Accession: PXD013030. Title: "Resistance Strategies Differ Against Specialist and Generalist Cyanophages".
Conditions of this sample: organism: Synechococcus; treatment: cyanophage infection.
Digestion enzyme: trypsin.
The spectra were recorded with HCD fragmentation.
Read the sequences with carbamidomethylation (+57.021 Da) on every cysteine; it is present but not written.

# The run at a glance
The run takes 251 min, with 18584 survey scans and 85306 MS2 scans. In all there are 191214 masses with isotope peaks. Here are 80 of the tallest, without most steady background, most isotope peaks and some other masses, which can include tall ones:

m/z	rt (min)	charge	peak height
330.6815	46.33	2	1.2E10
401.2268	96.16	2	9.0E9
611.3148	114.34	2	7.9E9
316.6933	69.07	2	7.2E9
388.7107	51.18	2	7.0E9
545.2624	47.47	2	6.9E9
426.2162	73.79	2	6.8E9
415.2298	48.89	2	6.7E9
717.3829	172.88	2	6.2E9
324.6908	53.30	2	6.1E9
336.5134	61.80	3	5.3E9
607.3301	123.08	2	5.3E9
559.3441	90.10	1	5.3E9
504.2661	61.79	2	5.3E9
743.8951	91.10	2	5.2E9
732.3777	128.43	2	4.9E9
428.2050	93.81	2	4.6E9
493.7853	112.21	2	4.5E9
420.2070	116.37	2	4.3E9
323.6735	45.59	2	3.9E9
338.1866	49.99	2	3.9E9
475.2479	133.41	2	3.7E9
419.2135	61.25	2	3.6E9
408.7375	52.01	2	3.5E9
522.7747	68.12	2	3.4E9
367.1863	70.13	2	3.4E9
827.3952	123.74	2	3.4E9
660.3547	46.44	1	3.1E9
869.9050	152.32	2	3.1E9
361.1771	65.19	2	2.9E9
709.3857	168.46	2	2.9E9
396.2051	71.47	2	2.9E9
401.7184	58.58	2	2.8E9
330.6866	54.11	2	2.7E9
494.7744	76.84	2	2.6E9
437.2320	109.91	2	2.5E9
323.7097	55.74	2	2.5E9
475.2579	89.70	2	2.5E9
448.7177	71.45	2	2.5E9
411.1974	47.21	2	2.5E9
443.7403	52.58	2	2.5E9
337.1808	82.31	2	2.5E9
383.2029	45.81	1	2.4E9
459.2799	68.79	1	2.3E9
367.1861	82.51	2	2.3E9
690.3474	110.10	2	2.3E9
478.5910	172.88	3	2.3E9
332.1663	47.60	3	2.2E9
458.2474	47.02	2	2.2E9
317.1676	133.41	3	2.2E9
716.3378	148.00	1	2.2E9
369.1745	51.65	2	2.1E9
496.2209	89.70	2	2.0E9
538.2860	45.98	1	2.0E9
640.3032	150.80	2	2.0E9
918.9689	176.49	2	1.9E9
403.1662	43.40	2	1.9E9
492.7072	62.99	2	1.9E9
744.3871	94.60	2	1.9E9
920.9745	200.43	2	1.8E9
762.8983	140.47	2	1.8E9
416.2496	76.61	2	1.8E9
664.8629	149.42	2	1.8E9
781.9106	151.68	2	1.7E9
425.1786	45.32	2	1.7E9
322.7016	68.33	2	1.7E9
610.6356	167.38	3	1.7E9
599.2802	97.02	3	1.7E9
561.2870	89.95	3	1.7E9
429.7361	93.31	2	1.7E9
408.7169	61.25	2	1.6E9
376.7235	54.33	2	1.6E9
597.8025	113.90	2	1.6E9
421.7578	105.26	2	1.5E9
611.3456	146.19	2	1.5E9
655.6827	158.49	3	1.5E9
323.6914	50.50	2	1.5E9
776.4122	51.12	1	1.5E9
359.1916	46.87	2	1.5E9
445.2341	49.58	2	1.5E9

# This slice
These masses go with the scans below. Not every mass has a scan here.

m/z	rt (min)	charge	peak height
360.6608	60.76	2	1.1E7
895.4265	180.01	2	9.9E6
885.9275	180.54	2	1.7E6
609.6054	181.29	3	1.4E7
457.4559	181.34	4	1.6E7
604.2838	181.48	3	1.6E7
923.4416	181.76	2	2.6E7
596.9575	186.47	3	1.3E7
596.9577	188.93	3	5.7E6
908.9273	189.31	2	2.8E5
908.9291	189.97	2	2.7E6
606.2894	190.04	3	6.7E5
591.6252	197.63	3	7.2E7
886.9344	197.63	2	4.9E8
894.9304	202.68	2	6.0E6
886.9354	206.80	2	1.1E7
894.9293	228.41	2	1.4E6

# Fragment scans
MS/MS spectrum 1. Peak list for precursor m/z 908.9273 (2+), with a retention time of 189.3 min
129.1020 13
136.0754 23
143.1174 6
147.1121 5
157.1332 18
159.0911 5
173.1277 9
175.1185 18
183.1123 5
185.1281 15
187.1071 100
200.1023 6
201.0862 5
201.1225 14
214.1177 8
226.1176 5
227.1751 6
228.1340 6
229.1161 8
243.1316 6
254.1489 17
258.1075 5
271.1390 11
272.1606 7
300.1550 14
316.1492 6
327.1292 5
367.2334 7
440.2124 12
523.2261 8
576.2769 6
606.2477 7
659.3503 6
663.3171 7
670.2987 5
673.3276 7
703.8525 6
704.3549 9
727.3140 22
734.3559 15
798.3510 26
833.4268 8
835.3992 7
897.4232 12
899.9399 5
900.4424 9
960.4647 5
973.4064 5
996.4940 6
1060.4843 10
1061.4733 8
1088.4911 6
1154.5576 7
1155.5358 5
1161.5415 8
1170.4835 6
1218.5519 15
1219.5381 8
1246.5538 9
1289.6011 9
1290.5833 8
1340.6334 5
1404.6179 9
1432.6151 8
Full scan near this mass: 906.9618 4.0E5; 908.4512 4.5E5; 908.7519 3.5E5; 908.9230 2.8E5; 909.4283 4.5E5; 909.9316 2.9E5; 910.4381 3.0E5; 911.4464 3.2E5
Fragment ions: -
What it could be: unassigned

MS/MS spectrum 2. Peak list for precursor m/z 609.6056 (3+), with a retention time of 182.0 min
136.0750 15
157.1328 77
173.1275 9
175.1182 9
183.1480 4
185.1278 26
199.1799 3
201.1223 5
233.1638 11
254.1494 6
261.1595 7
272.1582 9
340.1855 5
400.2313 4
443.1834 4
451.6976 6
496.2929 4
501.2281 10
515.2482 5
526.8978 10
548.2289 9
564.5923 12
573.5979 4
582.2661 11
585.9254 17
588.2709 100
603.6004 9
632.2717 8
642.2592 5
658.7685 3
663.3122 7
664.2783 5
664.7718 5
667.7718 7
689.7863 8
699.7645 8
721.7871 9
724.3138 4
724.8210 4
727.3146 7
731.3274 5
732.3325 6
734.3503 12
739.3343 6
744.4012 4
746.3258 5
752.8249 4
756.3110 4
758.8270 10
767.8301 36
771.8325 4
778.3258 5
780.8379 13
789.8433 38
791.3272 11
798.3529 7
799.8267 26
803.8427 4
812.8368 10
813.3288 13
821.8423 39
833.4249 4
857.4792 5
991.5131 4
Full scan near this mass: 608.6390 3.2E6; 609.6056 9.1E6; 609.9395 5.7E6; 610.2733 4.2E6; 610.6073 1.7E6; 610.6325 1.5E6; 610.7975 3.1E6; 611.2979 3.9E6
Fragment ions: 175.1182: y1, 727.3146: y6, 798.3529: y7, 721.7871: y13 2+, 778.3258: y14 2+, 821.8423: y15 2+, 548.2289: y15 3+, 585.9254: y16 3+, 185.1278: b2, 272.1582: b3, 734.3503: y7-CH4SO, 833.4249: y8-CH4SO, 689.7863: y13-CH4SO 2+, 746.3258: y14-CH4SO 2+, 789.8433: y15-CH4SO 2+, 812.8368: y15-H2O 2+, 813.3288: y15-NH3 2+, 254.1494: b3-H2O, 157.1328: a2, 588.2709: prec-CH4SO 3+, 603.6004: prec-H2O 3+, 136.0750: immonium Y
What it could be:
#1 ALSIDAGTYVAGFSNM(ox)R, carrying a calcium ion in place of two protons (+37.947 Da) at an undetermined site [speculative, 30%]
#2 another sequence or form [fair, 70%]

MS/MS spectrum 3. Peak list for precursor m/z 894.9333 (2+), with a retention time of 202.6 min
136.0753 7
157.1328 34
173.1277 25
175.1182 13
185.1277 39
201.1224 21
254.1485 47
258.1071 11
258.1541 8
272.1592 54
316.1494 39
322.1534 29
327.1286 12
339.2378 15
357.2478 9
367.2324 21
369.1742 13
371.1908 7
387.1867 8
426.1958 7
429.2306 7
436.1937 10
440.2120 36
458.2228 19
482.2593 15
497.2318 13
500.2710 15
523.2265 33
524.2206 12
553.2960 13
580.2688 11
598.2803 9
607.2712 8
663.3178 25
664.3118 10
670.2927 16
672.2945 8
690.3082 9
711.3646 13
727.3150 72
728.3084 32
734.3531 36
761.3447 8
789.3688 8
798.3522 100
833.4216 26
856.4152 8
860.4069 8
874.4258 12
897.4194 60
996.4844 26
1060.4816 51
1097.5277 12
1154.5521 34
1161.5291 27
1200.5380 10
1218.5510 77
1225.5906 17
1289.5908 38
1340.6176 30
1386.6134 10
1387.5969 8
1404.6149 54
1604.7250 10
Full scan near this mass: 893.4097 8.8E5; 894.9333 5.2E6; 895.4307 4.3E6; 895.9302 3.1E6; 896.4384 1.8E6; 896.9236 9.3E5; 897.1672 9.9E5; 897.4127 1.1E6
Fragment ions: 175.1182: y1, 322.1534: y2, 436.1937: y3, 523.2265: y4, 670.2927: y5, 727.3150: y6, 798.3522: y7, 897.4194: y8, 1060.4816: y9, 1161.5291: y10, 1218.5510: y11, 1289.5908: y12, 1404.6149: y13, 1604.7250: y15, 185.1277: b2, 272.1592: b3, 500.2710: b5, 258.1541: y2-CH4SO, 663.3178: y6-CH4SO, 734.3531: y7-CH4SO, 833.4216: y8-CH4SO, 440.2120: y8-H2O 2+, 996.4844: y9-CH4SO, 1097.5277: y10-CH4SO, 1154.5521: y11-CH4SO, 1200.5380: y11-H2O, 1225.5906: y12-CH4SO, 1340.6176: y13-CH4SO, 1386.6134: y13-H2O, 1387.5969: y13-NH3, 254.1485: b3-H2O, 367.2324: b4-H2O, 482.2593: b5-H2O, 553.2960: b6-H2O, 711.3646: b8-H2O, 874.4258: b9-H2O, 157.1328: a2, 173.1277: internal LS-CO, 201.1224: internal LS, 316.1494: internal SID, 387.1867: internal SIDA, 429.2306: internal LSID, 136.0753: immonium Y
What it could be:
#1 ALSIDAGTYVAGFSNM(ox)R [firm, 99%]

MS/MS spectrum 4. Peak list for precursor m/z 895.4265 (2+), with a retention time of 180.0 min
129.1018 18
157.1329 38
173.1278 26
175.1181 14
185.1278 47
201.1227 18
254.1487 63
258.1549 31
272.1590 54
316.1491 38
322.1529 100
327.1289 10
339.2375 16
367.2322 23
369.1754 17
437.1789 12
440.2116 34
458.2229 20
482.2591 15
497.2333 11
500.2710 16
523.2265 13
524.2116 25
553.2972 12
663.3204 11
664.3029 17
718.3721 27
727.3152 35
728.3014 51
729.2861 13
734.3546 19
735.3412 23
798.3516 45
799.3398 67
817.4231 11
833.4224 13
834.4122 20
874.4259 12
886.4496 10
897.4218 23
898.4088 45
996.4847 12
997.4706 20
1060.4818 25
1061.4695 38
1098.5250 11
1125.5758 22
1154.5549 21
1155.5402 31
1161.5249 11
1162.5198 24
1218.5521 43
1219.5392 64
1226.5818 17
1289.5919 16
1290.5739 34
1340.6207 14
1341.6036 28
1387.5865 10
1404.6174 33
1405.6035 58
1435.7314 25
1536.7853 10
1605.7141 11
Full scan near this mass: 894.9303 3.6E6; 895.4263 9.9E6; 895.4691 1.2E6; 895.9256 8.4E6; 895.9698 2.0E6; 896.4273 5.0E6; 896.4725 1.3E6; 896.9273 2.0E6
Relative to scan 3, this peptide measures about 0.99 Da heavier. Shared peaks include that scan's b2, b3, b5, y1 and y2. Moved by the same mass: that scan's y3 to 437.1789, y4 to 524.2116, y6 to 728.3014, y7 to 799.3398, y8 to 898.4088.
Fragment ions: 175.1181: y1, 322.1529: y2, 437.1789: y3, 524.2116: y4, 728.3014: y6, 799.3398: y7, 898.4088: y8, 1061.4695: y9, 1162.5198: y10, 1219.5392: y11, 1290.5739: y12, 1405.6035: y13, 1605.7141: y15, 185.1278: b2, 272.1590: b3, 500.2710: b5, 258.1549: y2-CH4SO, 664.3029: y6-CH4SO, 735.3412: y7-CH4SO, 834.4122: y8-CH4SO, 997.4706: y9-CH4SO, 1098.5250: y10-CH4SO, 1155.5402: y11-CH4SO, 1226.5818: y12-CH4SO, 1341.6036: y13-CH4SO, 1387.5865: y13-H2O, 254.1487: b3-H2O, 367.2322: b4-H2O, 482.2591: b5-H2O, 553.2972: b6-H2O, 874.4259: b9-H2O, 157.1329: a2, 173.1278: internal LS-CO, 201.1227: internal LS, 316.1491: internal SID
What it could be:
#1 ALSIDAGTYVAGFSN(deam)M(ox)R [firm, 99%]

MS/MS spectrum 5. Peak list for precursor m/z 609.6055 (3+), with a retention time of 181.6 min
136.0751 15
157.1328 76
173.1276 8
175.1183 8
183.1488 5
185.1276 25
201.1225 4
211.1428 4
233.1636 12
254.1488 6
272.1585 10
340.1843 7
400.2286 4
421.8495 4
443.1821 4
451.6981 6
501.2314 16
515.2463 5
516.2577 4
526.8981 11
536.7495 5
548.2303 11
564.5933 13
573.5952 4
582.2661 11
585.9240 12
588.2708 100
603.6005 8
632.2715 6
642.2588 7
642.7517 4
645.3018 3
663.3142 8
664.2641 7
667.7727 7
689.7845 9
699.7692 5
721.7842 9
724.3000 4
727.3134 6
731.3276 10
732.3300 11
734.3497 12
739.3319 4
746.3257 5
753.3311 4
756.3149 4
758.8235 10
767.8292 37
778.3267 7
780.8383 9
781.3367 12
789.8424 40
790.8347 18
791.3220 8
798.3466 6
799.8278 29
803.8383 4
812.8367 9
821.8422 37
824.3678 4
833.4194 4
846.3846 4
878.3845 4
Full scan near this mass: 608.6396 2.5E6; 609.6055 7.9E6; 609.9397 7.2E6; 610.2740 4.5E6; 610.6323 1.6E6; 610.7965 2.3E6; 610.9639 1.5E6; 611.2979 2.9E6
Relative to scan 3, this peptide measures about 37.94 Da heavier. Shared peaks include scan 3's b2, b3, y1, y6 and y7.
Fragment ions: 175.1183: y1, 727.3134: y6, 798.3466: y7, 645.3018: y12 2+, 721.7842: y13 2+, 778.3267: y14 2+, 821.8422: y15 2+, 548.2303: y15 3+, 878.3845: y16 2+, 585.9240: y16 3+, 185.1276: b2, 272.1585: b3, 663.3142: y6-CH4SO, 734.3497: y7-CH4SO, 833.4194: y8-CH4SO, 689.7845: y13-CH4SO 2+, 746.3257: y14-CH4SO 2+, 789.8424: y15-CH4SO 2+, 812.8367: y15-H2O 2+, 846.3846: y16-CH4SO 2+, 254.1488: b3-H2O, 157.1328: a2, 588.2708: prec-CH4SO 3+, 603.6005: prec-H2O 3+, 136.0751: immonium Y
What it could be:
#1 ALSIDAGTYVAGFSNM(ox)R, carrying a calcium ion in place of two protons (+37.947 Da) at an undetermined site [good, 90%]

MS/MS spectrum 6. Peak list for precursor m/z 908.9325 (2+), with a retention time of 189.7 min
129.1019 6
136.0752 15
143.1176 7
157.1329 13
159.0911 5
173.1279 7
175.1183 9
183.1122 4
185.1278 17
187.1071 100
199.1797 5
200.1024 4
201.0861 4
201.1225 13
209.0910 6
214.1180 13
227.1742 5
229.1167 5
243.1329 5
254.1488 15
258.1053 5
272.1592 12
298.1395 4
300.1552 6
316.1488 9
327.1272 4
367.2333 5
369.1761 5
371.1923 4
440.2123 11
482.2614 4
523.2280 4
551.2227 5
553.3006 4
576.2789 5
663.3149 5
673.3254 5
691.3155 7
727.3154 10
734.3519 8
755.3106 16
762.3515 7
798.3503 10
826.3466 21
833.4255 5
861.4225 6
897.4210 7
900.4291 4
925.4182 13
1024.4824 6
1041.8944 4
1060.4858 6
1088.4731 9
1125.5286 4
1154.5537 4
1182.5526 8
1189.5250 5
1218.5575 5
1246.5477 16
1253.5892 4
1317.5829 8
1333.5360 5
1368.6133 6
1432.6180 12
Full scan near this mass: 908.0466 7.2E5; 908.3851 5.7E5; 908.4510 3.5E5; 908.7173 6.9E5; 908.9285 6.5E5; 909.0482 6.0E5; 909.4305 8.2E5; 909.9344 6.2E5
Against scan 3, this peptide measures about 28.00 Da heavier. Recurring here: scan 3's b2, b3 and y1. Moved by the same mass: scan 3's y4 to 551.2227, y6 to 755.3106, y7 to 826.3466, y8 to 925.4182, y9 to 1088.4731.
Fragment ions: 175.1183: y1, 551.2227: y4, 755.3106: y6, 826.3466: y7, 925.4182: y8, 1088.4731: y9, 1189.5250: y10, 1246.5477: y11, 1317.5829: y12, 1432.6180: y13, 185.1278: b2, 272.1592: b3, 691.3155: y6-CH4SO, 762.3515: y7-CH4SO, 861.4225: y8-CH4SO, 1024.4824: y9-CH4SO, 1125.5286: y10-CH4SO, 1182.5526: y11-CH4SO, 1253.5892: y12-CH4SO, 1368.6133: y13-CH4SO, 254.1488: b3-H2O, 367.2333: b4-H2O, 482.2614: b5-H2O, 553.3006: b6-H2O, 157.1329: a2, 298.1395: internal SID-H2O, 300.1552: internal IDA, 316.1488: internal SID, 136.0752: immonium Y
What it could be:
#1 ALSIDAGTYVAGFS(fo)NM(ox)R [good, 85%]
#2 another sequence or form [speculative, 15%]

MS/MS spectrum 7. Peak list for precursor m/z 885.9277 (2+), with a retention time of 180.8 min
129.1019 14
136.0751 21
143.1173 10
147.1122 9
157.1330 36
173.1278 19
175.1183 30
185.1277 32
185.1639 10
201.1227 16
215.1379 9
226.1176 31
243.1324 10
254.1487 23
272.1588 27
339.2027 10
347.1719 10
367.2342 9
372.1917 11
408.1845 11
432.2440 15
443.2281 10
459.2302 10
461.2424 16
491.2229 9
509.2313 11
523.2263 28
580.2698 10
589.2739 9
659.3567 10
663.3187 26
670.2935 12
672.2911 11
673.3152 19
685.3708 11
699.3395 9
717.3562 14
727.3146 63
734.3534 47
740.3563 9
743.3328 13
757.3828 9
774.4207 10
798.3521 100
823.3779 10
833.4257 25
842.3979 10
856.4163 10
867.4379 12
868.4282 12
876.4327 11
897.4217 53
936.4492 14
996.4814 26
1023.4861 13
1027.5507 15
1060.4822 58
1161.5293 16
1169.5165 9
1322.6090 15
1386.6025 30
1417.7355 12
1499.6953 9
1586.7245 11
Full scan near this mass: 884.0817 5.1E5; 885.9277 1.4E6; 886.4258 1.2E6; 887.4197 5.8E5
Relative to scan 3, the neutral mass is about 18.01 Da lighter. Recurring here: scan 3's y1, y4, y5, y6, y7, y8, y9 and y10. Shifted by that mass: scan 3's y13 to 1386.6025, y15 to 1586.7245.
Fragment ions: 175.1183: y1, 523.2263: y4, 670.2935: y5, 727.3146: y6, 798.3521: y7, 897.4217: y8, 1060.4822: y9, 1161.5293: y10, 1386.6025: y13, 1499.6953: y14, 1586.7245: y15, 185.1277: b2, 272.1588: b3, 459.2302: y4-CH4SO, 663.3187: y6-CH4SO, 734.3534: y7-CH4SO, 833.4257: y8-CH4SO, 996.4814: y9-CH4SO, 1322.6090: y13-CH4SO, 254.1487: b3-H2O, 367.2342: b4-H2O, 856.4163: b9-H2O, 157.1330: a2, 173.1278: internal LS-CO, 201.1227: internal LS, 136.0751: immonium Y
What it could be:
#1 ALSID(-h2o)AGTYVAGFSNM(ox)R [good, 85%]
#2 another sequence or form [speculative, 15%]

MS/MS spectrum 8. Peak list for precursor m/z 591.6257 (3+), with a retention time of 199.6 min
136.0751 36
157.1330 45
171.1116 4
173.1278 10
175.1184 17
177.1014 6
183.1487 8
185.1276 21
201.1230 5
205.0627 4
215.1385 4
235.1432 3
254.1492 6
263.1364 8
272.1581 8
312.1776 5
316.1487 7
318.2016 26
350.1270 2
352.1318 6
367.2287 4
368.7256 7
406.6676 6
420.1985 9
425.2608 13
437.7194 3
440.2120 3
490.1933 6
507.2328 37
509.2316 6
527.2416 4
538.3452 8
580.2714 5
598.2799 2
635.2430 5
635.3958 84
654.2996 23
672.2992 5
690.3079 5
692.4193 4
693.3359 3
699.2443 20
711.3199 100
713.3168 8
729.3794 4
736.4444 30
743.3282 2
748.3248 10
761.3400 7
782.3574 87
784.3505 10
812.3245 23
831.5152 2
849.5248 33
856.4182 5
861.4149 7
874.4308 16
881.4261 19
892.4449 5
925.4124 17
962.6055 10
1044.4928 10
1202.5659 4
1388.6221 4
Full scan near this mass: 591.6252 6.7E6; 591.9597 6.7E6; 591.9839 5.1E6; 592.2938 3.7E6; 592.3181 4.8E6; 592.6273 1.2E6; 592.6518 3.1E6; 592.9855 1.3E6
Relative to scan 3, the neutral mass is about 16.00 Da lighter. Recurring here: scan 3's b2, b3 and y1. Moved by the same mass: that scan's y3 to 420.1985, y4 to 507.2328, y5 to 654.2996, y6 to 711.3199, y7 to 782.3574.
Fragment ions: 175.1184: y1, 420.1985: y3, 507.2328: y4, 654.2996: y5, 711.3199: y6, 782.3574: y7, 881.4261: y8, 1044.4928: y9, 1202.5659: y11, 1388.6221: y13, 185.1276: b2, 272.1581: b3, 729.3794: b8, 892.4449: b9, 254.1492: b3-H2O, 367.2287: b4-H2O, 874.4308: b9-H2O, 157.1330: a2, 171.1116: internal VA, 173.1278: internal LS-CO, 201.1230: internal LS, 235.1432: internal YV-CO, 263.1364: internal YV, 316.1487: internal SID, 136.0751: immonium Y
What it could be:
#1 ALSIDAGTYVAGFSNMR [firm, 99%]

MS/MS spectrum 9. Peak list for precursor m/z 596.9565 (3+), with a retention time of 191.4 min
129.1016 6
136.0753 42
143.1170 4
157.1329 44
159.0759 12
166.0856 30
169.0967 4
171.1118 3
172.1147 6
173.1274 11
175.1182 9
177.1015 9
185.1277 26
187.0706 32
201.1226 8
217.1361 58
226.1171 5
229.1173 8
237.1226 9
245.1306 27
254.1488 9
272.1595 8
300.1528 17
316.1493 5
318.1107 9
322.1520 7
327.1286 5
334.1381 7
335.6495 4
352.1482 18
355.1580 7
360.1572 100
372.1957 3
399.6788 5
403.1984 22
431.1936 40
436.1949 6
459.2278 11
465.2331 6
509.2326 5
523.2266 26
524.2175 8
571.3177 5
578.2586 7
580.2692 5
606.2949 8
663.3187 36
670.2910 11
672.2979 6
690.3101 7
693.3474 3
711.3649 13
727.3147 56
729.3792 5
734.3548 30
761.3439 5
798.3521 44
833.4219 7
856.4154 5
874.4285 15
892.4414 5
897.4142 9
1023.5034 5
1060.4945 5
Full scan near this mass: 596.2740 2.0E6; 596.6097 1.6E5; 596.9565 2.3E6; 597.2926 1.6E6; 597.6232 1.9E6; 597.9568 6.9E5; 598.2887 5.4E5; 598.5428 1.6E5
Same neutral mass as scan 3, in a different charge state, but 11 min earlier. Shared peaks include that scan's y2, y3, y4, y5, y6, y7, y8 and y9.
Fragment ions: 175.1182: y1, 322.1520: y2, 436.1949: y3, 523.2266: y4, 670.2910: y5, 335.6495: y5 2+, 727.3147: y6, 798.3521: y7, 399.6788: y7 2+, 897.4142: y8, 1060.4945: y9, 185.1277: b2, 272.1595: b3, 729.3792: b8, 892.4414: b9, 372.1957: y3-CH4SO, 459.2278: y4-CH4SO, 606.2949: y5-CH4SO, 663.3187: y6-CH4SO, 355.1580: y6-H2O 2+, 734.3548: y7-CH4SO, 833.4219: y8-CH4SO, 254.1488: b3-H2O, 711.3649: b8-H2O, 874.4285: b9-H2O, 157.1329: a2, 300.1528: internal IDA, 316.1493: internal SID, 136.0753: immonium Y
What it could be:
#1 ALSIDAGTYVAGFSNM(ox)R [firm, 99%]

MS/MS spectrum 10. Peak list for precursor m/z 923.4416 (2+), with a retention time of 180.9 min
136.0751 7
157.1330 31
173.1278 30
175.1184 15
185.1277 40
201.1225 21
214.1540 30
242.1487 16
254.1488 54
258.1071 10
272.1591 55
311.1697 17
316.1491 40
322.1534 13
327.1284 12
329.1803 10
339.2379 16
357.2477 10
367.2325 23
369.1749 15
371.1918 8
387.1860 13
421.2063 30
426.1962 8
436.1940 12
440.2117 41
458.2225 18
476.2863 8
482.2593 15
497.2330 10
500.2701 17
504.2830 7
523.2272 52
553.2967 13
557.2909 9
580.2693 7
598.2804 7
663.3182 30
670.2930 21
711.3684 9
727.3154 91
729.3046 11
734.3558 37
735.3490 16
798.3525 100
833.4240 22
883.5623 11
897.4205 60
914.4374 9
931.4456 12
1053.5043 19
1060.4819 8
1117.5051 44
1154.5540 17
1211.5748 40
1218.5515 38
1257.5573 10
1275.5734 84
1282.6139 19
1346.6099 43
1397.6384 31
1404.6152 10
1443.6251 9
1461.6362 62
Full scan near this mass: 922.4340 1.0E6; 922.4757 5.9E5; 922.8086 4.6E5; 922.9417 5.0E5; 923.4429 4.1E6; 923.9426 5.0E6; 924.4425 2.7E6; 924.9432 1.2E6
Fragment ions: -
What it could be: no peptide assigned

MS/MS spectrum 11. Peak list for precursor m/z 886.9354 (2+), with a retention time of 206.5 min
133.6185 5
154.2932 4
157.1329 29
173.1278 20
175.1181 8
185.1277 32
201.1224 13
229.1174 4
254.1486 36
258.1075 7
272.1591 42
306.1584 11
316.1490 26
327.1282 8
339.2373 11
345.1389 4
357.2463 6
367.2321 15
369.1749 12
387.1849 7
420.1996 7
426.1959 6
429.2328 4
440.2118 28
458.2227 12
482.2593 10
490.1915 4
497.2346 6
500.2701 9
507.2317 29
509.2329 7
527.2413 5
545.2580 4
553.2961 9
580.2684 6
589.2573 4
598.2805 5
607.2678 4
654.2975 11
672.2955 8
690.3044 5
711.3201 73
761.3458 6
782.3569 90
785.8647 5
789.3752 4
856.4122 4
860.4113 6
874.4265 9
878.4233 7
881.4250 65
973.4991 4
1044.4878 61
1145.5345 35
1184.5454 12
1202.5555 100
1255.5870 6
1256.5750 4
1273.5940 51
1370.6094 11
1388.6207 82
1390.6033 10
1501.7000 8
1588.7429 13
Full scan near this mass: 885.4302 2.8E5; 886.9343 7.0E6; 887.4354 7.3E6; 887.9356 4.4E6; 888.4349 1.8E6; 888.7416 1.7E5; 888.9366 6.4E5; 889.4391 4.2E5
The same neutral mass as scan 8, in a different charge state, but 7 min later. The peaks in common include scan 8's y4, y5, y6, y7, y8, y9, y11 and y13.
Fragment ions: 175.1181: y1, 306.1584: y2, 420.1996: y3, 507.2317: y4, 654.2975: y5, 711.3201: y6, 782.3569: y7, 881.4250: y8, 1044.4878: y9, 1145.5345: y10, 1202.5555: y11, 1273.5940: y12, 1388.6207: y13, 1501.7000: y14, 1588.7429: y15, 185.1277: b2, 272.1591: b3, 500.2701: b5, 1184.5454: y11-H2O, 1255.5870: y12-H2O, 1256.5750: y12-NH3, 1370.6094: y13-H2O, 785.8647: y15-H2O 2+, 254.1486: b3-H2O, 367.2321: b4-H2O, 482.2593: b5-H2O, 553.2961: b6-H2O, 874.4265: b9-H2O, 973.4991: b10-H2O, 157.1329: a2, 878.4233: prec-NH3 2+, 173.1278: internal LS-CO, 201.1224: internal LS, 229.1174: internal ID, 316.1490: internal SID, 345.1389: internal DAGT, 387.1849: internal SIDA, 429.2328: internal LSID
What it could be:
#1 ALSIDAGTYVAGFSNMR [firm, 99%]

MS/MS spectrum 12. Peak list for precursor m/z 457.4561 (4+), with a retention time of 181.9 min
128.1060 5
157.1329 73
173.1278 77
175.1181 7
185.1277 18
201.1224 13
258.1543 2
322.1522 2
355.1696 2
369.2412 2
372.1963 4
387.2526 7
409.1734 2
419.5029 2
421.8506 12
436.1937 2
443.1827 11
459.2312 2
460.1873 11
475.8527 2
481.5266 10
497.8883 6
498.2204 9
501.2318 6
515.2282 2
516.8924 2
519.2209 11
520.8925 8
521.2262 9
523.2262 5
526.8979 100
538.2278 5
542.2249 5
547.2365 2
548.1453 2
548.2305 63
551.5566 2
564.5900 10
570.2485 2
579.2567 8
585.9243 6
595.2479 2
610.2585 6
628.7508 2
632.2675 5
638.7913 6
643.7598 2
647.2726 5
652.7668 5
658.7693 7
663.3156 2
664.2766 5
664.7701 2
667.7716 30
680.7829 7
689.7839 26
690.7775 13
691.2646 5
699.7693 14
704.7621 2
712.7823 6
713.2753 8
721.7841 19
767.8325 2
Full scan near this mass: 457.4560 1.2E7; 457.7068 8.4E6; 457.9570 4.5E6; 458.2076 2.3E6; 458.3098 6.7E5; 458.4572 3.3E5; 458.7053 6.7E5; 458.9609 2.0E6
Same neutral mass and time as scan 5, whose b2, y13 2+, y15 3+ and y16 3+ are here too. So this is probably the same peptide, although on its own this scan gives no match.
Fragment ions: -
What it could be: none found

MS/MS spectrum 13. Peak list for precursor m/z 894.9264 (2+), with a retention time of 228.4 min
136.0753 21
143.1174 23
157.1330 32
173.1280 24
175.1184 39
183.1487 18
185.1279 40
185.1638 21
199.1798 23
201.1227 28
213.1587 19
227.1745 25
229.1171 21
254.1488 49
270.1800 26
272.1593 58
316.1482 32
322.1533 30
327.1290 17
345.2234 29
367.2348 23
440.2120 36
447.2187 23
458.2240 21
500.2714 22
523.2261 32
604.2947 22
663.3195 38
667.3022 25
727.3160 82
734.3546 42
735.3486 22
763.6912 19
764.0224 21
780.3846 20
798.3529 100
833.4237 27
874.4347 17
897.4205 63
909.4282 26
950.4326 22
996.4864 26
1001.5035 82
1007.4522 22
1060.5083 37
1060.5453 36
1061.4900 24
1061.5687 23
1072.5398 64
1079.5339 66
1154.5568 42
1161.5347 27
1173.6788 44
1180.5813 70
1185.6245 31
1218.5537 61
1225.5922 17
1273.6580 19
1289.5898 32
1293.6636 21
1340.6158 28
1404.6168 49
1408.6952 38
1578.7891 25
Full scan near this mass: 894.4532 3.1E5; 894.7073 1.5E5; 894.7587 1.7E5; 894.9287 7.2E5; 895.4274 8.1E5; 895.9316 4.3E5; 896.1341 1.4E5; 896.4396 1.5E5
The same neutral mass as scan 9, in a different charge state, but 37 min later. The peaks in common include that scan's b2, b3, y1, y2, y4, y6, y7 and y8.
Fragment ions: 175.1184: y1, 322.1533: y2, 523.2261: y4, 727.3160: y6, 798.3529: y7, 897.4205: y8, 1161.5347: y10, 1218.5537: y11, 1289.5898: y12, 1404.6168: y13, 185.1279: b2, 272.1593: b3, 500.2714: b5, 663.3195: y6-CH4SO, 734.3546: y7-CH4SO, 833.4237: y8-CH4SO, 440.2120: y8-H2O 2+, 996.4864: y9-CH4SO, 1154.5568: y11-CH4SO, 1225.5922: y12-CH4SO, 1340.6158: y13-CH4SO, 254.1488: b3-H2O, 367.2348: b4-H2O, 874.4347: b9-H2O, 157.1330: a2, 316.1482: internal SID, 136.0753: immonium Y
What it could be:
#1 ALSIDAGTYVAGFSNM(ox)R [good, 90%]

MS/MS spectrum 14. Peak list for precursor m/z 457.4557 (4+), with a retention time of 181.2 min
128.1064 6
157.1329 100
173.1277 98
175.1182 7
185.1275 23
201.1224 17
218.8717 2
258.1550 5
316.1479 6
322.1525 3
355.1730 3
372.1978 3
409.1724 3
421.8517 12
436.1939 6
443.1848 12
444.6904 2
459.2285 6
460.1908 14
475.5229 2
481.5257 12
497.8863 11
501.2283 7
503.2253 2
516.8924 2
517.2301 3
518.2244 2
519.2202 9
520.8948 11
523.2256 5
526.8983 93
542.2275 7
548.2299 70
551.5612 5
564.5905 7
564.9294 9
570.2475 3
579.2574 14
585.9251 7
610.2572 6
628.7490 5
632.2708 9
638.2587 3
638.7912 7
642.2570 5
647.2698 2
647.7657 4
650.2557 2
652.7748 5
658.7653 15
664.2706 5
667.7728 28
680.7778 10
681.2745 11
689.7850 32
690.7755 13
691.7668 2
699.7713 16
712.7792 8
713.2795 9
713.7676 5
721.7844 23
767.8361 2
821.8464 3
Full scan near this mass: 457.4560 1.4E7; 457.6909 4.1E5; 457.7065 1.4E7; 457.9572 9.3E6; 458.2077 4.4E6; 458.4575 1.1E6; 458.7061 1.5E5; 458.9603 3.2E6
The same neutral mass and time as scan 5, whose b2, y13 2+, y15 2+, y15 3+ and y16 3+ recur. So it is probably the same peptide, though this scan can't settle it alone.
Fragment ions: -
What it could be: no confident match

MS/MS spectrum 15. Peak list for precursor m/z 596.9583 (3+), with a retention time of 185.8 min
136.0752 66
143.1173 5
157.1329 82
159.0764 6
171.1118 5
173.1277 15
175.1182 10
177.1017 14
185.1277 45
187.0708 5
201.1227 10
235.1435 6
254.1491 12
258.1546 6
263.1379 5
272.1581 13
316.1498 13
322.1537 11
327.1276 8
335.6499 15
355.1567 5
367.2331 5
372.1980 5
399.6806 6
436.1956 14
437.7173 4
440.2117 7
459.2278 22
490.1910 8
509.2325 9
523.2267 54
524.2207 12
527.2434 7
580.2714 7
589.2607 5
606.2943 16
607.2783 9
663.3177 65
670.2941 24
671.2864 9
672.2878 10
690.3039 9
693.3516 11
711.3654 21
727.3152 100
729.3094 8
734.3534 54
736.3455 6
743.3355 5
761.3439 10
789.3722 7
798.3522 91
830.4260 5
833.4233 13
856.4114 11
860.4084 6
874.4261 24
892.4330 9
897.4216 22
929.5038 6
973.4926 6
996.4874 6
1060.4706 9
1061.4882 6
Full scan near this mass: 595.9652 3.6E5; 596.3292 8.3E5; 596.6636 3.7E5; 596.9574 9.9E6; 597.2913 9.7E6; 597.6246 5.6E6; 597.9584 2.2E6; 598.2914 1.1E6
The same neutral mass as scan 3, at another charge, but 17 min earlier. Shared peaks include that scan's y1, y2, y3, y4, y5, y6, y7 and y8.
Fragment ions: 175.1182: y1, 322.1537: y2, 436.1956: y3, 523.2267: y4, 670.2941: y5, 335.6499: y5 2+, 727.3152: y6, 798.3522: y7, 399.6806: y7 2+, 897.4216: y8, 185.1277: b2, 272.1581: b3, 892.4330: b9, 258.1546: y2-CH4SO, 372.1980: y3-CH4SO, 459.2278: y4-CH4SO, 606.2943: y5-CH4SO, 663.3177: y6-CH4SO, 355.1567: y6-H2O 2+, 734.3534: y7-CH4SO, 833.4233: y8-CH4SO, 440.2117: y8-H2O 2+, 996.4874: y9-CH4SO, 254.1491: b3-H2O, 367.2331: b4-H2O, 711.3654: b8-H2O, 874.4261: b9-H2O, 973.4926: b10-H2O, 157.1329: a2, 143.1173: internal VA-CO, 159.0764: internal GT, 171.1118: internal VA, 173.1277: internal LS-CO, 187.0708: internal DA, 201.1227: internal LS, 235.1435: internal YV-CO, 263.1379: internal YV, 316.1498: internal SID, 136.0752: immonium Y
What it could be:
#1 ALSIDAGTYVAGFSNM(ox)R [firm, 99%]

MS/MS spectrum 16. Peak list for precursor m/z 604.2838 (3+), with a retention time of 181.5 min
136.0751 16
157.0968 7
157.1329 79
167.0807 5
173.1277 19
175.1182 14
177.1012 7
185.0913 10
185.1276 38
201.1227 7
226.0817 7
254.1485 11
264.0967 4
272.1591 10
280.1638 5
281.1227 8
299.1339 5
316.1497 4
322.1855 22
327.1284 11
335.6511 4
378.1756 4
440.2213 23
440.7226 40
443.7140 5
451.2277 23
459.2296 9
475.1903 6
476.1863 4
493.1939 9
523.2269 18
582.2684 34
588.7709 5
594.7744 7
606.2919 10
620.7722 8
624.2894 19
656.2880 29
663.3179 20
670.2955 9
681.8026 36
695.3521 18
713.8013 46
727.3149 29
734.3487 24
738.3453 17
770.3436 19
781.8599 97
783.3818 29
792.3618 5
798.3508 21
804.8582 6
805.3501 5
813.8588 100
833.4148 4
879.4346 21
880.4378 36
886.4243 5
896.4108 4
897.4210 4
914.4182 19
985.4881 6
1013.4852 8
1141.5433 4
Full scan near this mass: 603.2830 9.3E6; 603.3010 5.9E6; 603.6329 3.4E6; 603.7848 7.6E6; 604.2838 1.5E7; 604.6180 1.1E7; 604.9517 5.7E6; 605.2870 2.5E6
Fragment ions: -
What it could be: no confident match

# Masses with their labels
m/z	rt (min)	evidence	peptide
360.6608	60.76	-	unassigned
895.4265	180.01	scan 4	ALSIDAGTYVAGFSN(deam)M(ox)R
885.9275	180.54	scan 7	ALSID(-h2o)AGTYVAGFSNM(ox)R
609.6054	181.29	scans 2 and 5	ALSIDAGTYVAGFSNM(ox)R and a calcium ion in place of two protons (+37.947 Da), position not fixed by the fragments
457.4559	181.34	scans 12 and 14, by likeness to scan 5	ALSIDAGTYVAGFSNM(ox)R with a calcium ion in place of two protons (+37.947 Da); the site is not settled
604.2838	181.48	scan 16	unassigned
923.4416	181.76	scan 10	unassigned
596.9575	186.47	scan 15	ALSIDAGTYVAGFSNM(ox)R
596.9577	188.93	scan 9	ALSIDAGTYVAGFSNM(ox)R
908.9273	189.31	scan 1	unassigned
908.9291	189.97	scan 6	ALSIDAGTYVAGFS(fo)NM(ox)R
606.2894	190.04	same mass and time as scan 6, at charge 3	ALSIDAGTYVAGFS(fo)NM(ox)R
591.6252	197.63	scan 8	ALSIDAGTYVAGFSNMR
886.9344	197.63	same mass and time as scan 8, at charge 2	ALSIDAGTYVAGFSNMR
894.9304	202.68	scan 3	ALSIDAGTYVAGFSNM(ox)R
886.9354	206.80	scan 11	ALSIDAGTYVAGFSNMR
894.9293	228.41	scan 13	ALSIDAGTYVAGFSNM(ox)R